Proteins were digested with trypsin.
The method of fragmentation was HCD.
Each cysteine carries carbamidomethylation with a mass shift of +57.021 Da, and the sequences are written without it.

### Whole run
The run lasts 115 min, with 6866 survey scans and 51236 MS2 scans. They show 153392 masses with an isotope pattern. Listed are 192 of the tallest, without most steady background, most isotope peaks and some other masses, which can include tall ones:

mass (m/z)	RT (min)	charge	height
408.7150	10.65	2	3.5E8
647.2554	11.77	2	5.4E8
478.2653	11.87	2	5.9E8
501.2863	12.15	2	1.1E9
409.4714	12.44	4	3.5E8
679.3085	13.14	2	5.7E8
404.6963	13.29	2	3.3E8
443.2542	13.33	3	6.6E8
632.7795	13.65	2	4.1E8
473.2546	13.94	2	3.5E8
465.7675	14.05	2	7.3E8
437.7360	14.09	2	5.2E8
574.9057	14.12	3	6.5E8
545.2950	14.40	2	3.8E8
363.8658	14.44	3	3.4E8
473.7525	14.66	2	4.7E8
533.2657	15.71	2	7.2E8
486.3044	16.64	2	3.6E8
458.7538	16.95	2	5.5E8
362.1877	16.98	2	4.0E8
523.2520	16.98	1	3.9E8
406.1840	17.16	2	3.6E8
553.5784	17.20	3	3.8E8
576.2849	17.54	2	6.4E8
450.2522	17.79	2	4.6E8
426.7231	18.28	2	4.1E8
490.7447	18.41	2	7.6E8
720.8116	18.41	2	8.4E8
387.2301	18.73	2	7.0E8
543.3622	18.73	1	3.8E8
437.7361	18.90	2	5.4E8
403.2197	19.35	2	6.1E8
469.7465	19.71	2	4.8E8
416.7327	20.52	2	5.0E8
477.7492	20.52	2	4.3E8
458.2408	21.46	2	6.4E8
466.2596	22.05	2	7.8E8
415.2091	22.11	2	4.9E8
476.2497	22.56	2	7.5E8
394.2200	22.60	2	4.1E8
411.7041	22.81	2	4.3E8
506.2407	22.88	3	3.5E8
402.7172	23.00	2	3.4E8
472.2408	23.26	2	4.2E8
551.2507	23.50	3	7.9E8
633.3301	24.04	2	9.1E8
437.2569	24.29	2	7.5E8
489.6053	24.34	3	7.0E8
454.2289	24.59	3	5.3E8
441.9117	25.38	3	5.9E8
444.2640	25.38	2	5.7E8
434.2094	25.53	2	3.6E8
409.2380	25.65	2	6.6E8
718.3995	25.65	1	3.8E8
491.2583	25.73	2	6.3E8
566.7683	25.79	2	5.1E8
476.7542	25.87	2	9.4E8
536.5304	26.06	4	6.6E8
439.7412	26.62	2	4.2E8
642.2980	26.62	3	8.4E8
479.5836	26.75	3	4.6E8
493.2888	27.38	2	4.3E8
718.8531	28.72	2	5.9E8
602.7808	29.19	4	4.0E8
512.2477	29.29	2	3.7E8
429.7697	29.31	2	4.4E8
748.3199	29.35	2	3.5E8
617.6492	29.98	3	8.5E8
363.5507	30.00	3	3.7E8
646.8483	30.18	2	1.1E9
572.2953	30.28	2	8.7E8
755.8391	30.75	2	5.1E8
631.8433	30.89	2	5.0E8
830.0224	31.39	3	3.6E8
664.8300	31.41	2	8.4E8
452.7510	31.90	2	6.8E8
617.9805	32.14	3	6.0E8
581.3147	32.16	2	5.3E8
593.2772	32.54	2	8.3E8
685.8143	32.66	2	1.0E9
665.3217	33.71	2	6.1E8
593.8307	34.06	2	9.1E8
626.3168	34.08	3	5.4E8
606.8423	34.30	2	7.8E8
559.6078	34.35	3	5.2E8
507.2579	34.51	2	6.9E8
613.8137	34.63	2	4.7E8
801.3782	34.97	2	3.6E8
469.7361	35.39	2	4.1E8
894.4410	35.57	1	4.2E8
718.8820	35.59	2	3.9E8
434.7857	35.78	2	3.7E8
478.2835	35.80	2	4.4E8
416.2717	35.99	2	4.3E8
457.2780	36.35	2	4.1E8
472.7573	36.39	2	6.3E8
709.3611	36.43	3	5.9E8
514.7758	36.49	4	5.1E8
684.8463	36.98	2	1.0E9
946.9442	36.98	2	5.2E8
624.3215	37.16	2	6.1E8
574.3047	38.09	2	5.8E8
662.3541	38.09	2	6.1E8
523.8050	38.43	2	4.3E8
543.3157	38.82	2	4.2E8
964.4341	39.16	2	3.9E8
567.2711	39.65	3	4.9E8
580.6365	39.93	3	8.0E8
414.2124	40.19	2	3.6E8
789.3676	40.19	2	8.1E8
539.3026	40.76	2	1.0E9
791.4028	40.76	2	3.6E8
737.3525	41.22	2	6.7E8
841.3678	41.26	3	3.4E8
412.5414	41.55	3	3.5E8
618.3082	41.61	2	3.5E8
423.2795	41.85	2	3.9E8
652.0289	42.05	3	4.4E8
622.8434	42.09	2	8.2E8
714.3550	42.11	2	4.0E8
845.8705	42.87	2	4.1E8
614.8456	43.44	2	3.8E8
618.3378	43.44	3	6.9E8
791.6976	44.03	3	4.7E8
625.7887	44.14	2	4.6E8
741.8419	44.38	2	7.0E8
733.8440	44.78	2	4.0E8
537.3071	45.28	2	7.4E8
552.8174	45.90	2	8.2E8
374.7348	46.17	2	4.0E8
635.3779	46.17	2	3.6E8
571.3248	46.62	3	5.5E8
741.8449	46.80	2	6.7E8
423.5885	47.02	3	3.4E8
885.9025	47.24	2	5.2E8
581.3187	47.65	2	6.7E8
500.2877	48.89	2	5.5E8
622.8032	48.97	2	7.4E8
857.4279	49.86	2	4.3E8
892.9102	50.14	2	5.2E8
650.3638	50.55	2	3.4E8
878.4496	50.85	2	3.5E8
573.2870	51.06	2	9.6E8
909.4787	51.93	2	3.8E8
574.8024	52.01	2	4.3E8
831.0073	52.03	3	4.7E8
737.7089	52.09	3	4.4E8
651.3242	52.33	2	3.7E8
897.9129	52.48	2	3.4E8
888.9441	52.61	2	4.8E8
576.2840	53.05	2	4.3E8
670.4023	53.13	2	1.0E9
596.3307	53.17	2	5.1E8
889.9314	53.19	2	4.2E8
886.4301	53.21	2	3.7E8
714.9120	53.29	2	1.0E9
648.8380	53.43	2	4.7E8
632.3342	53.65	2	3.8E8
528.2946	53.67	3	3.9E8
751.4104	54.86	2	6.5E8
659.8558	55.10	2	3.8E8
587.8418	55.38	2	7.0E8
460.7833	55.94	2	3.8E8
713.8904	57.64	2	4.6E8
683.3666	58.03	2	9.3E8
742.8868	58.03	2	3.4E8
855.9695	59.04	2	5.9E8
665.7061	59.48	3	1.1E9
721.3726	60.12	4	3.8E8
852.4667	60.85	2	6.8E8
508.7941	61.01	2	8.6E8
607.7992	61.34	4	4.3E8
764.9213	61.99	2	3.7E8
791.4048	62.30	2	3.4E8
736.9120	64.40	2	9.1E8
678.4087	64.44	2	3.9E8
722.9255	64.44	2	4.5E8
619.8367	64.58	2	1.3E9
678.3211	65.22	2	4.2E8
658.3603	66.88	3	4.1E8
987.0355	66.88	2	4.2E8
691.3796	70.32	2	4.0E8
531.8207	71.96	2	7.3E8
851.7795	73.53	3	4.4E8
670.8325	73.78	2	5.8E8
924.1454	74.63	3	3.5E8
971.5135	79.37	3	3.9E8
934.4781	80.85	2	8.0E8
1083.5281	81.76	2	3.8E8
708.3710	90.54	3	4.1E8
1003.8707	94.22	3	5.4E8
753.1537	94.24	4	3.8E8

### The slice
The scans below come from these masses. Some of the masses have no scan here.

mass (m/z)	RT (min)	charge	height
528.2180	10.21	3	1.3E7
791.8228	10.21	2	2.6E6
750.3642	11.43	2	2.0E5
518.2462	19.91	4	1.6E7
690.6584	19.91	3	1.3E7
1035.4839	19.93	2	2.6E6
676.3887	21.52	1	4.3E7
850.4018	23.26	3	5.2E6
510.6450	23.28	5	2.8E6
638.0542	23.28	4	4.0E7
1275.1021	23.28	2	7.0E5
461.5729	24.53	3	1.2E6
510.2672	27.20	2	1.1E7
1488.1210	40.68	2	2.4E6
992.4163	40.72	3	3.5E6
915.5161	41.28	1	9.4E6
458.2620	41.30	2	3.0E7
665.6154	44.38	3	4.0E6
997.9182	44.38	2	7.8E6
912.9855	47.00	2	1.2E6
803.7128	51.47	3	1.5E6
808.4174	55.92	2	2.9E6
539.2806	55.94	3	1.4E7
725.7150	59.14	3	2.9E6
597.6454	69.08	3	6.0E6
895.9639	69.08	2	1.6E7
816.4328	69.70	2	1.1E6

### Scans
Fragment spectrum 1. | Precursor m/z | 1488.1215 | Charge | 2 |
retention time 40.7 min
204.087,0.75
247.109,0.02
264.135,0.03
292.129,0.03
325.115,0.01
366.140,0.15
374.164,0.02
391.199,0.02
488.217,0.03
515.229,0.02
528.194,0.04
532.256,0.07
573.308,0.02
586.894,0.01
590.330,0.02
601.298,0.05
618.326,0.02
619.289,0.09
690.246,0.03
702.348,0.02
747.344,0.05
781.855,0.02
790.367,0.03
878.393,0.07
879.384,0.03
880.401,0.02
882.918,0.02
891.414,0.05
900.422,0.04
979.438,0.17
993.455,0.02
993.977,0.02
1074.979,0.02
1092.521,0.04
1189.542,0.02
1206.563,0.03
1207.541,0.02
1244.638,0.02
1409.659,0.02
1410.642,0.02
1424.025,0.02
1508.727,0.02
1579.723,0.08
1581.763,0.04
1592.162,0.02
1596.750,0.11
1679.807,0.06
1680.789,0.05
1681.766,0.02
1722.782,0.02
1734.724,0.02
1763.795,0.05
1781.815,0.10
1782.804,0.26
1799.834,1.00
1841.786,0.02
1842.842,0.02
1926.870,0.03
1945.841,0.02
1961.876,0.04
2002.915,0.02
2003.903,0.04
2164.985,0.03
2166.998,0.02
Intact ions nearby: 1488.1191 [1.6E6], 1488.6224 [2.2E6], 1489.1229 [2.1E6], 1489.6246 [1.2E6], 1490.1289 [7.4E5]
Top candidate: QYVN[Glycan:HexNAc2Hex6]ITMQSPMER
Estimated probability: 0.90
Could also be: none in contention
Peak assignments: HexNAc = 204.087 | a2 = 264.135 | b2 = 292.129 | HexHexNAc = 366.140 | b3 = 391.199 | b4-NH3 = 488.217 | y4-NH3 = 515.229 | Hex2HexNAc = 528.194 | y4 = 532.256 | a5 = 590.330 | b5-NH3 = 601.298 | b5 = 618.326 | y5 = 619.289 | b6-NH3 = 702.348 | y6 = 747.344 | y7 = 878.393 | Y1++ = 900.422 | y8 = 979.438 | y9 = 1092.521 | y10-NH3 = 1189.542 | y10 = 1206.563 | Y0 = 1596.750 | Y1 = 1799.834 | Y2 = 2002.915 | Y2 isotope = 2003.903 | Y3 = 2164.985

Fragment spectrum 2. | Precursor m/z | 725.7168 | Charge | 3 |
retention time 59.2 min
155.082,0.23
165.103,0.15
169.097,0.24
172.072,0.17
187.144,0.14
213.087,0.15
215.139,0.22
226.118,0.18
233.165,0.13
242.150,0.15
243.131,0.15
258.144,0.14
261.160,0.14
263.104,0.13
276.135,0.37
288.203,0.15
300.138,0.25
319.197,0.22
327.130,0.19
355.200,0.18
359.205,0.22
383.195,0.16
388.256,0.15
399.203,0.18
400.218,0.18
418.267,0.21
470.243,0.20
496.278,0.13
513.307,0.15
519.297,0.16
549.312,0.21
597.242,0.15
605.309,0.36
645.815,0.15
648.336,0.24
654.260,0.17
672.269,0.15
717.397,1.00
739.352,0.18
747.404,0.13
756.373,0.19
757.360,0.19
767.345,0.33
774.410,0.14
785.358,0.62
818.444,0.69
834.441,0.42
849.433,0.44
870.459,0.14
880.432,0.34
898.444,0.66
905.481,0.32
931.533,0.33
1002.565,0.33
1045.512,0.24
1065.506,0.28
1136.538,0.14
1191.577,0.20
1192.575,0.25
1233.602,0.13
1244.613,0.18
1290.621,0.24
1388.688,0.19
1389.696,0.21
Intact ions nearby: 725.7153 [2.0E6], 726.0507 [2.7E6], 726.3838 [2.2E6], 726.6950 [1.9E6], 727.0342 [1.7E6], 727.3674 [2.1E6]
Top candidate: EYGHQGIIFQAITPAMVATK
Estimated probability: 0.99
Could also be: none in contention
Peak assignments: internal-PAM = 300.138 | y3 = 319.197 | y7++ = 359.205 | y4 = 418.267 | internal-PAMVA = 470.243 | y5 = 549.312 | b5-H2O = 597.242 | b6-H2O = 654.260 | b6 = 672.269 | y7 = 717.397 | a7 = 757.360 | b7-H2O = 767.345 | b7 = 785.358 | y8 = 818.444 | b8-H2O = 880.432 | b8 = 898.444 | y9 = 931.533 | y10 = 1002.565 | b9 = 1045.512 | b11 = 1244.613
Further peaks fit a co-eluting peptide: QTGIICTIGPACASVEMLQK/3 at m/z 726.36, with y3 = 388.256 | b4 = 400.218 | b5 = 513.307 | y4 = 519.297 | y5 = 648.336 | y6 = 747.404 | y7 = 834.441 | y8 = 905.481 | y9 = 1065.506 | y10 = 1136.538 | y11 = 1233.602 | y12 = 1290.621

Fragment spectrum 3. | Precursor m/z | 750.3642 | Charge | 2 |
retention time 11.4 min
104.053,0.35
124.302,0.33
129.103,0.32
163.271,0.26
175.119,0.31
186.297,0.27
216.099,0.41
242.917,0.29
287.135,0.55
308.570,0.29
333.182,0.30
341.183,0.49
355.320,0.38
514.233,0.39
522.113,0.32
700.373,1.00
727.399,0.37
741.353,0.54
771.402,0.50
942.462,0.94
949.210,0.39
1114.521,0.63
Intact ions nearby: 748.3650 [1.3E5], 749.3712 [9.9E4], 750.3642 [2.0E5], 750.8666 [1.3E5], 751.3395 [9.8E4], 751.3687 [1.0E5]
Top candidate: QSAVGDGNAPAAQSAR
Estimated probability: 0.98
Could also be: none in contention
Peak assignments: y1 = 175.119 | b2 = 216.099 | b3 = 287.135 | y3 = 333.182 | y7 = 700.373 | p-H2O++ = 741.353 | y8 = 771.402 | y10 = 942.462 | y12 = 1114.521

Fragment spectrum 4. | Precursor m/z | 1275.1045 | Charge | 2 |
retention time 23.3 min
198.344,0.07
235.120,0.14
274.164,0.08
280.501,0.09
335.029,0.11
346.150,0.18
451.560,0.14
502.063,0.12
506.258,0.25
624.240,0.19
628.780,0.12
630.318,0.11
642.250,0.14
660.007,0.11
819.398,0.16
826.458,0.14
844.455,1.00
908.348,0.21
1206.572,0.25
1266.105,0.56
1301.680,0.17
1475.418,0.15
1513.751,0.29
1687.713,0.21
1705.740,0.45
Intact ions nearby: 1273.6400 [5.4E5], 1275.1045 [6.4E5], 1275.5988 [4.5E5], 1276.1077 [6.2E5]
Top candidate: HPEYDHEKPDQSEIPLQSGTNK
Estimated probability: 0.90
Could also be: none in contention
Peak assignments: b2 = 235.120 | b3-H2O = 346.150 | y5 = 506.258 | b5-H2O = 624.240 | b5 = 642.250 | y8 = 844.455 | b7 = 908.348 | y21++ = 1206.572 | p-H2O++ = 1266.105 | y12 = 1301.680 | y14 = 1513.751 | b14 = 1705.740

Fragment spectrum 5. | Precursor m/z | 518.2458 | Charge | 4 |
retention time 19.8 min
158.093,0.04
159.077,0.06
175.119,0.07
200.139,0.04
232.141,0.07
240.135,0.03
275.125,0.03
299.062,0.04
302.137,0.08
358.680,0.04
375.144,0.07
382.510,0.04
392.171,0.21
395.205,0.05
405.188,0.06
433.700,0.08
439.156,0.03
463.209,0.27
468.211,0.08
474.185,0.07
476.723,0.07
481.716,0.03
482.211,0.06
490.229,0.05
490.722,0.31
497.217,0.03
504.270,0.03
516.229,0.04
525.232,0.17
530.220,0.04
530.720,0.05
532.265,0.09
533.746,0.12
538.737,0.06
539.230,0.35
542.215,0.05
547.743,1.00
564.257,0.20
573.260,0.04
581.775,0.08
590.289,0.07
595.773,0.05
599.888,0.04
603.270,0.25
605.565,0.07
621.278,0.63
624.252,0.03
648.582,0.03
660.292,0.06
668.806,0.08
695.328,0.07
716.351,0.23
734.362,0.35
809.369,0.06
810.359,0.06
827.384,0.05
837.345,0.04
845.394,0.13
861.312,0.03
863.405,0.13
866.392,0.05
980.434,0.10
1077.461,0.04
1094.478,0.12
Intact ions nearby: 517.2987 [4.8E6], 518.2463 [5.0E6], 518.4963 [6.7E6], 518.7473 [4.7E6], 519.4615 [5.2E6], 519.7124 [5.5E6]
Top candidate: TGVHHYNGNNIELGTACGR
Estimated probability: 0.99
Could also be: none in contention
Peak assignments: y1-NH3 = 158.093 | b2 = 159.077 | y1 = 175.119 | y2 = 232.141 | b3-H2O = 240.135 | internal-HH = 275.125 | y6-H2O++ = 302.137 | y7-H2O++ = 358.680 | y3-NH3 = 375.144 | y3 = 392.171 | b4 = 395.205 | b7++ = 405.188 | b8++ = 433.700 | y4 = 463.209 | b9-H2O++ = 481.716 | b9-NH3++ = 482.211 | b9++ = 490.722 | a5 = 504.270 | b5 = 532.265 | b10-H2O++ = 538.737 | b10-NH3++ = 539.230 | b10++ = 547.743 | y5 = 564.257 | b11-NH3++ = 595.773 | y6-H2O = 603.270 | y6 = 621.278 | b12-NH3++ = 660.292 | b12++ = 668.806 | b6 = 695.328 | y7-H2O = 716.351 | y7 = 734.362 | b7 = 809.369 | y8-H2O = 845.394 | y8 = 863.405 | b8 = 866.392 | b9 = 980.434 | b10-NH3 = 1077.461 | b10 = 1094.478

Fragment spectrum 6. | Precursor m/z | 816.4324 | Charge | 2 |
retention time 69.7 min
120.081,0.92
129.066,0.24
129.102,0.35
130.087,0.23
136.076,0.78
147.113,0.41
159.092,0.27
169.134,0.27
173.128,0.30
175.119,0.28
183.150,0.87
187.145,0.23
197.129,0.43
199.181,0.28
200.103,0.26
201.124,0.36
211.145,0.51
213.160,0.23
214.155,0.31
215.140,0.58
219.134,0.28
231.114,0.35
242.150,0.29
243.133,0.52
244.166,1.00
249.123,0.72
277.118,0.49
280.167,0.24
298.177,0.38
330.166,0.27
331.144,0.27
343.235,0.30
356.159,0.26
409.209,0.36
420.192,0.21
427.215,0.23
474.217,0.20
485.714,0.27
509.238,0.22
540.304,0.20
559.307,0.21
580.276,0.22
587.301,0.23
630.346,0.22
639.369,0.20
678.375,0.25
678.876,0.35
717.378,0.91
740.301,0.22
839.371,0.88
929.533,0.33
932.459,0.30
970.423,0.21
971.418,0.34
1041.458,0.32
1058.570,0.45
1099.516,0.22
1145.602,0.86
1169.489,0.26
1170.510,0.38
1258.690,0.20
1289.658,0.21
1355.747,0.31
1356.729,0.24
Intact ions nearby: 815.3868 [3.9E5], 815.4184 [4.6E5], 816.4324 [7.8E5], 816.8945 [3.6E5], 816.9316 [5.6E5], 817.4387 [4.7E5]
Top candidate: EFPLSELVSATDVPK
Estimated probability: 0.99
Could also be: none in contention
Peak assignments: immonium F = 120.081 | y1-H2O = 129.102 | y1-NH3 = 130.087 | y1 = 147.113 | y2 = 244.166 | a2 = 249.123 | b2 = 277.118 | internal-PLS-H2O = 280.167 | internal-PLS = 298.177 | internal-LSE = 330.166 | y3 = 343.235 | b3-H2O = 356.159 | internal-PLSE = 427.215 | internal-PLSEL = 540.304 | y5 = 559.307 | y6 = 630.346 | internal-PLSELV = 639.369 | y13++ = 678.375 | y13++ isotope = 678.876 | y7 = 717.378 | y9 = 929.533 | y10 = 1058.570 | y11 = 1145.602 | y12 = 1258.690 | y13 = 1355.747
Further peaks fit a co-eluting peptide: HEEIACVMAQLELS/2 at m/z 815.39, with y2 = 219.134 | b4 = 509.238 | b5 = 580.276 | b6 = 740.301 | b7 = 839.371

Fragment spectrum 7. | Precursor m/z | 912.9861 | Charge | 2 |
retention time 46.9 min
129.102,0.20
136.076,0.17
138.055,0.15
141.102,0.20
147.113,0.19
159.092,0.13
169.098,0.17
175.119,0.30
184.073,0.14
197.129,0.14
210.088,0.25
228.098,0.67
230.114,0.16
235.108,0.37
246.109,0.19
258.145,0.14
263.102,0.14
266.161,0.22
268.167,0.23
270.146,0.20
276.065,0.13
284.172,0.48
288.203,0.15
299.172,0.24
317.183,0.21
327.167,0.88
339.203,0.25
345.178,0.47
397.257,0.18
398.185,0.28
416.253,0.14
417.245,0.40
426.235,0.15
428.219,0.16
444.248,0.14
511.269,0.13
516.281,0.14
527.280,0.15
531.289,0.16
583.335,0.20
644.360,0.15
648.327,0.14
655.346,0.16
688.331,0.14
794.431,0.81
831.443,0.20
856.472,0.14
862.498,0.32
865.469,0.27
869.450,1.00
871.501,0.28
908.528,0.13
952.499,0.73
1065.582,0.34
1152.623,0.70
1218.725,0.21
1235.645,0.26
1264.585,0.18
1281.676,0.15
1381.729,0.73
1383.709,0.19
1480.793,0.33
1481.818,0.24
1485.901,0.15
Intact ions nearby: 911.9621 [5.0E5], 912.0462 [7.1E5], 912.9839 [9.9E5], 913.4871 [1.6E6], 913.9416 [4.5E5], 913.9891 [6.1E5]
Top candidate: ASSVVTQSISAPNWLHK
Estimated probability: 0.99
Could also be: none in contention
Peak assignments: y1-H2O = 129.102 | internal-AP-CO = 141.102 | y1 = 147.113 | immonium W = 159.092 | internal-AP = 169.098 | b3-H2O = 228.098 | internal-TQ = 230.114 | b3 = 246.109 | y2-H2O = 266.161 | y2 = 284.172 | a4 = 317.183 | b4-H2O = 327.167 | b4 = 345.178 | y3 = 397.257 | internal-PNW = 398.185 | a5 = 416.253 | b5-H2O = 426.235 | b5 = 444.248 | internal-PNWL = 511.269 | b6-H2O = 527.280 | y4 = 583.335 | internal-PNWLH = 648.327 | b7-H2O = 655.346 | y6 = 794.431 | y7 = 865.469 | y8 = 952.499 | y9 = 1065.582 | y10 = 1152.623 | y12 = 1381.729 | y13 = 1480.793

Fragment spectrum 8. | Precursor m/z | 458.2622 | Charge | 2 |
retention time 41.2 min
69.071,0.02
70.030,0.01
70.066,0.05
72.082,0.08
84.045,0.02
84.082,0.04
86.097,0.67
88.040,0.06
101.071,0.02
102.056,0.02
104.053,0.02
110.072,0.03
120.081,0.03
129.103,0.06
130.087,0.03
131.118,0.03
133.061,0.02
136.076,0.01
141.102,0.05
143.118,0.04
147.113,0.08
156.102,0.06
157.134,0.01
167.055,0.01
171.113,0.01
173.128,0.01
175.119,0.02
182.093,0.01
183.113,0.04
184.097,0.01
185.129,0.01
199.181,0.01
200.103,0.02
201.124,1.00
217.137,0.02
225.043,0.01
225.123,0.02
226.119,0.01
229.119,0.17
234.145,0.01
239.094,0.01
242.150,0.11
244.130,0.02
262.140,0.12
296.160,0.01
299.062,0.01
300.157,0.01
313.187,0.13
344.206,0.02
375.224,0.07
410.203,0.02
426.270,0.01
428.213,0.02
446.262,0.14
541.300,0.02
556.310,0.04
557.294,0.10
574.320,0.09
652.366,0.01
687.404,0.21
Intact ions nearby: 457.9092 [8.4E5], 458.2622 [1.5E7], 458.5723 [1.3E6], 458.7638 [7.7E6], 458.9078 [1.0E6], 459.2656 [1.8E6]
Top candidate: DIIQALDK
Estimated probability: 0.99
Could also be: none in contention
Peak assignments: immonium Q-NH3 = 84.045 | immonium K-NH3 = 84.082 | immonium L/I = 86.097 | a1 = 88.040 | immonium Q = 101.071 | y1-H2O = 129.103 | y1-NH3 = 130.087 | y1 = 147.113 | internal-AL-CO = 157.134 | internal-AL = 185.129 | internal-QA = 200.103 | a2 = 201.124 | b2 = 229.119 | internal-IQ = 242.150 | y2-H2O = 244.130 | y2 = 262.140 | internal-ALD = 300.157 | internal-IQA = 313.187 | y6++ = 344.206 | y3 = 375.224 | internal-IIQA = 426.270 | internal-QALD = 428.213 | y4 = 446.262 | b5 = 541.300 | y5-H2O = 556.310 | y5-NH3 = 557.294 | y5 = 574.320 | y6 = 687.404

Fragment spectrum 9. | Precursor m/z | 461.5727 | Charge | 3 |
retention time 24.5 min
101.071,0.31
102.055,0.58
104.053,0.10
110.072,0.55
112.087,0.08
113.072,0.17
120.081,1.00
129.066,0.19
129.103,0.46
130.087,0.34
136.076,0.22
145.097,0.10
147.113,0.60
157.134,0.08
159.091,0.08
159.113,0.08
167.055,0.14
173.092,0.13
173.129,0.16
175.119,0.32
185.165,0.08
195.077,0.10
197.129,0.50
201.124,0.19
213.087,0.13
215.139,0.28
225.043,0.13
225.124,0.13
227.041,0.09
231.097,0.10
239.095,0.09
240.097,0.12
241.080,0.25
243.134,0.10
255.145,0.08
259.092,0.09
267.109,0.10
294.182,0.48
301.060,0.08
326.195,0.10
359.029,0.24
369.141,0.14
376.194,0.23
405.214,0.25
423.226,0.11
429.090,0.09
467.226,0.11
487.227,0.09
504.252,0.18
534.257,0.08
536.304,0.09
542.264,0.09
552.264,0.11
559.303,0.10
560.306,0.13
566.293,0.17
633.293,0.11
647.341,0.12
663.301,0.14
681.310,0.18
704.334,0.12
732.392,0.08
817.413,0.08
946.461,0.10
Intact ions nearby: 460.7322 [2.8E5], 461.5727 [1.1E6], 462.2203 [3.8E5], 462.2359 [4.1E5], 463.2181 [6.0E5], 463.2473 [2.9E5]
Top candidate: VSIHEIAEQSNR
Estimated probability: 0.99
Could also be: none in contention
Peak assignments: immonium Q = 101.071 | immonium E = 102.055 | immonium H = 110.072 | immonium R-NH3 = 112.087 | a2 = 159.113 | y1 = 175.119 | y3 = 376.194 | y4-NH3 = 487.227 | y4 = 504.252 | y9++ = 542.264 | b5 = 566.293 | y5 = 633.293 | y6 = 704.334 | y7 = 817.413 | y8 = 946.461

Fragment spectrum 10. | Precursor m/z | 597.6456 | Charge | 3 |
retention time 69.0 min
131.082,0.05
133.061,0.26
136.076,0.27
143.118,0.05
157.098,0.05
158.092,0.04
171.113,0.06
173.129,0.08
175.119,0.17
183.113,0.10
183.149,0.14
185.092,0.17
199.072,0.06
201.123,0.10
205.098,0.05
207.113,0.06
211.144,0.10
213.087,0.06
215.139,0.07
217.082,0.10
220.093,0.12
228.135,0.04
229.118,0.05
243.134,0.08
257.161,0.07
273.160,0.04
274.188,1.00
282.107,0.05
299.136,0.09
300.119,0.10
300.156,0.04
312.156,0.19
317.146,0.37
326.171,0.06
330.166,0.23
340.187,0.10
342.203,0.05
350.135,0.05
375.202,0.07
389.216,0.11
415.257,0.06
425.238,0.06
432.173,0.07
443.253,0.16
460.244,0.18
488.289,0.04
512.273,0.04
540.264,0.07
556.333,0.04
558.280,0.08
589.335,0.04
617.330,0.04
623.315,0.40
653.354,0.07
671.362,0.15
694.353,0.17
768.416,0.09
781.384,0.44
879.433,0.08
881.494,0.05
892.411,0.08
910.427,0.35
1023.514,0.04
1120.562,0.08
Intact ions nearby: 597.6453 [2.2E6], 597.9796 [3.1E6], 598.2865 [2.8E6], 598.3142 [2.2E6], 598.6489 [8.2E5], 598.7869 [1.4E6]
Top candidate: ISELLDPLESAYADVR
Estimated probability: 0.99
Could also be: none in contention
Peak assignments: immonium Y = 136.076 | y1-NH3 = 158.092 | a2 = 173.129 | y1 = 175.119 | b2-H2O = 183.113 | internal-PL-CO = 183.149 | internal-DP-CO = 185.092 | internal-SE-H2O = 199.072 | b2 = 201.123 | internal-PL = 211.144 | internal-DP = 213.087 | internal-EL-CO = 215.139 | internal-SE = 217.082 | internal-LD = 229.118 | internal-EL = 243.134 | y2-NH3 = 257.161 | y2 = 274.188 | internal-LDP = 326.171 | b3 = 330.166 | internal-PLE = 340.187 | internal-LLD = 342.203 | internal-YAD = 350.135 | y3 = 389.216 | a4 = 415.257 | b4-H2O = 425.238 | b4 = 443.253 | b5 = 556.333 | y5 = 623.315 | b6-H2O = 653.354 | b6 = 671.362 | y6 = 694.353 | b7 = 768.416 | y7 = 781.384 | b8 = 881.494 | y8-H2O = 892.411 | y8 = 910.427 | y9 = 1023.514 | y10 = 1120.562
Further peaks fit a co-eluting peptide: FGLGLEFDPSN/2 at m/z 598.29, with y1 = 133.061 | b2 = 205.098 | y2 = 220.093 | y3 = 317.146 | b4 = 375.202 | y4 = 432.173 | b5 = 488.289 | b6 = 617.330

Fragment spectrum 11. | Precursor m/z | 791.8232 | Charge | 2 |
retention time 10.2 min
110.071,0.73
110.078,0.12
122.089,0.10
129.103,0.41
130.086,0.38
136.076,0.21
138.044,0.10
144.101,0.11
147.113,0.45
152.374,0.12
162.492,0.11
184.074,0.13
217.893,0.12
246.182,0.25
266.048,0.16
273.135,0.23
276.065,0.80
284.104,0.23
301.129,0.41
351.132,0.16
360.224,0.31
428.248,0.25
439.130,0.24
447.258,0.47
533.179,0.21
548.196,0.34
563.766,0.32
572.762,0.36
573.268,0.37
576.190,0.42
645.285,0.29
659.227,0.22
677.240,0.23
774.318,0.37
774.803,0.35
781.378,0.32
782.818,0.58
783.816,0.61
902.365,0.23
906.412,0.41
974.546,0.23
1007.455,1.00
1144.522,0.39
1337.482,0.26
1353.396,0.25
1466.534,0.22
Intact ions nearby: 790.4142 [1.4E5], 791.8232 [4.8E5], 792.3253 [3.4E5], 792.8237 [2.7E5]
Top candidate: CDYHTNCNASGGVK
Estimated probability: 0.99
Could also be: none in contention
Peak assignments: immonium H = 110.071 | y1-H2O = 129.103 | y1-NH3 = 130.086 | immonium Y = 136.076 | y1 = 147.113 | y2 = 246.182 | internal-YH-CO = 273.135 | b2 = 276.065 | internal-YH = 301.129 | y4 = 360.224 | b3 = 439.130 | y5 = 447.258 | b8++ = 533.179 | a4 = 548.196 | y11-H2O++ = 563.766 | y11++ = 572.762 | y11++ isotope = 573.268 | b4 = 576.190 | y12-H2O++ = 645.285 | b5-H2O = 659.227 | b5 = 677.240 | p-H2O++ = 782.818 | y9 = 906.412 | y10 = 1007.455 | y11 = 1144.522 | b12 = 1337.482

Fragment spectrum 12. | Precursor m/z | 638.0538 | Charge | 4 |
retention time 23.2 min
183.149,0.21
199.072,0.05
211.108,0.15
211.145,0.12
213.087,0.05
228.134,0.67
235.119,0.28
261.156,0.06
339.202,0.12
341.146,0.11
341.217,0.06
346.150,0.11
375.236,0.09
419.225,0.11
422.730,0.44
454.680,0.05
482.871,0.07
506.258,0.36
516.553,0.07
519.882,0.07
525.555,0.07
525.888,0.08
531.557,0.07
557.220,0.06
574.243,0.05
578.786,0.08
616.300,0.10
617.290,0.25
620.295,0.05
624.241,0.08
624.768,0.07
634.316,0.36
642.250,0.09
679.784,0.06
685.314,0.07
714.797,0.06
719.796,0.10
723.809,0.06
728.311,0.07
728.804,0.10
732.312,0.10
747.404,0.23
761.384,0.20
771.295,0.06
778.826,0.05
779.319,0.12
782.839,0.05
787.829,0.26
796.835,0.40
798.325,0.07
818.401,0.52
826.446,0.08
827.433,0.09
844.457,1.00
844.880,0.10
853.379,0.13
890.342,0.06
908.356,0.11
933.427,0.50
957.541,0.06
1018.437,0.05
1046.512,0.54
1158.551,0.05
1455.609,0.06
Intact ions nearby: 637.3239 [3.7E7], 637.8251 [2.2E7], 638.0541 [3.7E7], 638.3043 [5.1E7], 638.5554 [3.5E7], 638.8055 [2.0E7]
Same neutral mass as scan 4, in a different charge state and at about the same time. The peaks in common include scan 4's b2, b5, b7, y5 and y8.
Top candidate: HPEYDHEKPDQSEIPLQSGTNK
Estimated probability: 0.99
Could also be: none in contention
Peak assignments: internal-IP-CO = 183.149 | internal-IP = 211.145 | internal-PD = 213.087 | b2 = 235.119 | y2 = 261.156 | internal-PLQ = 339.202 | internal-PDQ = 341.146 | b8+++ = 346.150 | y4 = 419.225 | y8++ = 422.730 | b7++ = 454.680 | y5 = 506.258 | b13+++ = 531.557 | internal-PDQSE = 557.220 | y6-H2O = 616.300 | y6-NH3 = 617.290 | b5-H2O = 624.241 | b10++ = 624.768 | y6 = 634.316 | b5 = 642.250 | b11-H2O++ = 679.784 | b12-NH3++ = 723.809 | b12++ = 732.312 | y7 = 747.404 | internal-PEYDHE = 771.295 | b6 = 779.319 | b13-H2O++ = 787.829 | b13++ = 796.835 | y8-H2O = 826.446 | y8-NH3 = 827.433 | y8 = 844.457 | b14++ = 853.379 | b7-H2O = 890.342 | b7 = 908.356 | y9 = 957.541 | b8-H2O = 1018.437
Further peaks fit a co-eluting peptide: VQIDGPSSDVTR/2 at m/z 637.32, with b2 = 228.134 | b3 = 341.217 | y3 = 375.236 | y7 = 761.384 | y8 = 818.401 | y9 = 933.427 | y10 = 1046.512

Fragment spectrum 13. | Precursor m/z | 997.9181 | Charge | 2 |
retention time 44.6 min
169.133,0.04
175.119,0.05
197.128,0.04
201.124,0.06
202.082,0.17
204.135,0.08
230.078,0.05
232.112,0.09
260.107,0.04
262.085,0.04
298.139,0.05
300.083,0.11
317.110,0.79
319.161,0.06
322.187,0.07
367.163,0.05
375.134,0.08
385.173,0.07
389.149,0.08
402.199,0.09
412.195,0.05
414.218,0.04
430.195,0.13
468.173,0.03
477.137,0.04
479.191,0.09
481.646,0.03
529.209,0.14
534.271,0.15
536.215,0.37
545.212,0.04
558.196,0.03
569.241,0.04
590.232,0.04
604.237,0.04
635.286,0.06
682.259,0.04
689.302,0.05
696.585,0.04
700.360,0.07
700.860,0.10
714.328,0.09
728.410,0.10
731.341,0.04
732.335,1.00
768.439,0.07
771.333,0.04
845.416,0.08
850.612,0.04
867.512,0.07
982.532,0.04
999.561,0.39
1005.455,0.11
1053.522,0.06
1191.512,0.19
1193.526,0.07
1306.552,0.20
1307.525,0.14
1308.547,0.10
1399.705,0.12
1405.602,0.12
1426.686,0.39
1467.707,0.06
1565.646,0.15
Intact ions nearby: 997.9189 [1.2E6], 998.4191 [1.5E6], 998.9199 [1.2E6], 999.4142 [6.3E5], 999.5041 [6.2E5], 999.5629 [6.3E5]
Top candidate: SNDICVDGECLPVGCDGK
Estimated probability: 0.99
Could also be: none in contention
Peak assignments: internal-PV-CO = 169.133 | internal-PV = 197.128 | b2 = 202.082 | y2 = 204.135 | internal-ND = 230.078 | internal-CV-CO = 232.112 | internal-CV = 260.107 | b3-NH3 = 300.083 | b3 = 317.110 | y3 = 319.161 | internal-CVD = 375.134 | internal-DIC = 389.149 | a4 = 402.199 | b4 = 430.195 | y4 = 479.191 | internal-PVGCD = 529.209 | y5 = 536.215 | b5 = 590.232 | y6 = 635.286 | b6 = 689.302 | y7-H2O = 714.328 | y7 = 732.335 | y8 = 845.416 | y9 = 1005.455 | y11 = 1191.512 | y12 = 1306.552 | y13 = 1405.602 | y14 = 1565.646

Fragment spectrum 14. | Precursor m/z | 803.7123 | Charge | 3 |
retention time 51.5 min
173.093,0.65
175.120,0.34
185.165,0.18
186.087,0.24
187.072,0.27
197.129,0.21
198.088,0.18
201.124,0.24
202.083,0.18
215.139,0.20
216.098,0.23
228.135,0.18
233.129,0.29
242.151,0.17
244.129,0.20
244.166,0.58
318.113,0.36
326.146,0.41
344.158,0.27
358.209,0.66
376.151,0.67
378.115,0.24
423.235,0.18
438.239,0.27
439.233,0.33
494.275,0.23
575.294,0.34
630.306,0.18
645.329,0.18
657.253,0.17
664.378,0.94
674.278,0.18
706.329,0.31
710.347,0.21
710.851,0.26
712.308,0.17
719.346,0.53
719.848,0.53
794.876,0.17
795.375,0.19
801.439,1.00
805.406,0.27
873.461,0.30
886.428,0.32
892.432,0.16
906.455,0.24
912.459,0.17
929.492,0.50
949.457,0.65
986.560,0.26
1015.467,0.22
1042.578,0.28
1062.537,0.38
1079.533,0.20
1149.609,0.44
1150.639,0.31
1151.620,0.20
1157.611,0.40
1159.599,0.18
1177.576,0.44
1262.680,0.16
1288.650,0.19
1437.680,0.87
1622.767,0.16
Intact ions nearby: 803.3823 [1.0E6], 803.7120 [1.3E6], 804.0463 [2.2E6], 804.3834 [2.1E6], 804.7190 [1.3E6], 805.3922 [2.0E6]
Top candidate: TAANSDNLGQPYDLGSVMHYGAK
Estimated probability: 0.99
Could also be: none in contention
Peak assignments: b2 = 173.093 | y2-NH3 = 201.124 | b3 = 244.129 | internal-AANS = 344.158 | internal-PYD = 376.151 | y4 = 438.239 | y5 = 575.294 | b7-NH3 = 657.253 | b7 = 674.278 | y6 = 706.329 | y13-H2O++ = 710.347 | y13-H2O++ isotope = 710.851 | y13++ = 719.346 | y13++ isotope = 719.848 | y7 = 805.406 | y8 = 892.432 | y9 = 949.457 | y10 = 1062.537 | y11 = 1177.576 | y13 = 1437.680 | y15 = 1622.767

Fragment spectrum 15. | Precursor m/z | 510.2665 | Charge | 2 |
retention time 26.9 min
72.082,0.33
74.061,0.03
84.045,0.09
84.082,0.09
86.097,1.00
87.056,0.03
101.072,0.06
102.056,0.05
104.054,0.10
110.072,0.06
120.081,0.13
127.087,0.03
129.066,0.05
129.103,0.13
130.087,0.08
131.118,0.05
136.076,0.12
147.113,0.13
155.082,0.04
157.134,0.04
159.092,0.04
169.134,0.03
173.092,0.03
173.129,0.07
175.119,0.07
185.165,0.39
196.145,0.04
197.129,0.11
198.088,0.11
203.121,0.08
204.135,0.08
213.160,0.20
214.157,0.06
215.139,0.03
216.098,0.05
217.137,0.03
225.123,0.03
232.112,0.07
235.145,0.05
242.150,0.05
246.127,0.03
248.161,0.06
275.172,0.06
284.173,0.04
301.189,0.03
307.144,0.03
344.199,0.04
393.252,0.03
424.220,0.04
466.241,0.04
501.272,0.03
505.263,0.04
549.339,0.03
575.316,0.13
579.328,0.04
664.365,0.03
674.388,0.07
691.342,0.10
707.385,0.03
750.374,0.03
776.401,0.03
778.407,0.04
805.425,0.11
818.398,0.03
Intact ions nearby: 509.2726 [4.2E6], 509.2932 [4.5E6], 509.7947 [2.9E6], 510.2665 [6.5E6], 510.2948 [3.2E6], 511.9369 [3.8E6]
Top candidate: GSAIWTEAGK
Estimated probability: 0.90
Could also be: none in contention
Peak assignments: immonium T = 74.061 | immonium E-H2O = 84.045 | immonium K-NH3 = 84.082 | immonium L/I = 86.097 | immonium E = 102.056 | y1-H2O = 129.103 | y1-NH3 = 130.087 | y1 = 147.113 | immonium W = 159.092 | b3-H2O = 198.088 | y2 = 204.135 | b3 = 216.098 | y3 = 275.172 | y5 = 505.263 | y6 = 691.342

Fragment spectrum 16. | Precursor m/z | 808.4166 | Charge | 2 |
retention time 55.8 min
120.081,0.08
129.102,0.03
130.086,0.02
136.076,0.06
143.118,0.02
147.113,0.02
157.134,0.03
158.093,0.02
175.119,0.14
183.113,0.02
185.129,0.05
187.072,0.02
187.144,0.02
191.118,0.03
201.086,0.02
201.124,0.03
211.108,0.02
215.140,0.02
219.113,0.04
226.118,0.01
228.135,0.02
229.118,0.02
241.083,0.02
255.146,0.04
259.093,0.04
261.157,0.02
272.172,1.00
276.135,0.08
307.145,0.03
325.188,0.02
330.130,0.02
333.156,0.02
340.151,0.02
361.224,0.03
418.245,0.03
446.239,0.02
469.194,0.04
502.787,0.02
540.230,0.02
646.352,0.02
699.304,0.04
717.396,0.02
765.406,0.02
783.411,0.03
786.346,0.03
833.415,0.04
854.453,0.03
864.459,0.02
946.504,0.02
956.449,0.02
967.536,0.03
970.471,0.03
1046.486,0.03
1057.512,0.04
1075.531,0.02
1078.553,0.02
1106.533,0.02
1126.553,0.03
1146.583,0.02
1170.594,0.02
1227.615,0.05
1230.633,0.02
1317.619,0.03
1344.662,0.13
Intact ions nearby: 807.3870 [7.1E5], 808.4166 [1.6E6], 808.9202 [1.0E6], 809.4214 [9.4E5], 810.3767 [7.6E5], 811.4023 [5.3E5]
Top candidate: FAGIGISHALFDDPR
Estimated probability: 0.99
Could also be: none in contention
Peak assignments: immonium F = 120.081 | internal-AL-CO = 157.134 | y1-NH3 = 158.093 | y1 = 175.119 | internal-IS-H2O = 183.113 | internal-AL = 185.129 | a2 = 191.118 | internal-IS = 201.124 | b2 = 219.113 | internal-GIG = 228.135 | y2-NH3 = 255.146 | y2 = 272.172 | b3 = 276.135 | a5 = 418.245 | b5 = 446.239 | b7 = 646.352 | b8-H2O = 765.406 | b8 = 783.411 | y7 = 833.415 | b9 = 854.453 | b10 = 967.536 | y8 = 970.471 | y9 = 1057.512 | y10 = 1170.594 | y11 = 1227.615 | b13 = 1344.662

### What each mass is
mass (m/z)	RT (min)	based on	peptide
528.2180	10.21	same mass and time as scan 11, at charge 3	CDYHTNCNASGGVK
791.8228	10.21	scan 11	CDYHTNCNASGGVK
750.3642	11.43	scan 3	QSAVGDGNAPAAQSAR
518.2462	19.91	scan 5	TGVHHYNGNNIELGTACGR
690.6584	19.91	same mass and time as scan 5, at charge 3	TGVHHYNGNNIELGTACGR
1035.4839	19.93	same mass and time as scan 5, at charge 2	TGVHHYNGNNIELGTACGR
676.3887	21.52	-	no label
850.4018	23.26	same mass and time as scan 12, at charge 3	HPEYDHEKPDQSEIPLQSGTNK
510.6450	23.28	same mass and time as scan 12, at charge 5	HPEYDHEKPDQSEIPLQSGTNK
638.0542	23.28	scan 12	HPEYDHEKPDQSEIPLQSGTNK
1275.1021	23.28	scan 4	HPEYDHEKPDQSEIPLQSGTNK
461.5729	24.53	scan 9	VSIHEIAEQSNR
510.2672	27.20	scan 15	GSAIWTEAGK
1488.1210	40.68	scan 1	QYVN[Glycan:HexNAc2Hex6]ITMQSPMER
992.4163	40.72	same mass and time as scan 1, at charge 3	QYVN[Glycan:HexNAc2Hex6]ITMQSPMER
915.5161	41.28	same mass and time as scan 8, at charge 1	DIIQALDK
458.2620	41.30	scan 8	DIIQALDK
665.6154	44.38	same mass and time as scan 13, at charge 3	SNDICVDGECLPVGCDGK
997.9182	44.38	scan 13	SNDICVDGECLPVGCDGK
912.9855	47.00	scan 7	ASSVVTQSISAPNWLHK
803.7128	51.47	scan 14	TAANSDNLGQPYDLGSVMHYGAK
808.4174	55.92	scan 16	FAGIGISHALFDDPR
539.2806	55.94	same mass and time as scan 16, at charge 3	FAGIGISHALFDDPR
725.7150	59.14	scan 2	EYGHQGIIFQAITPAMVATK
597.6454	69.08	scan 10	ISELLDPLESAYADVR
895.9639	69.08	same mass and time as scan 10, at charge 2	ISELLDPLESAYADVR
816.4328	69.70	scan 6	EFPLSELVSATDVPK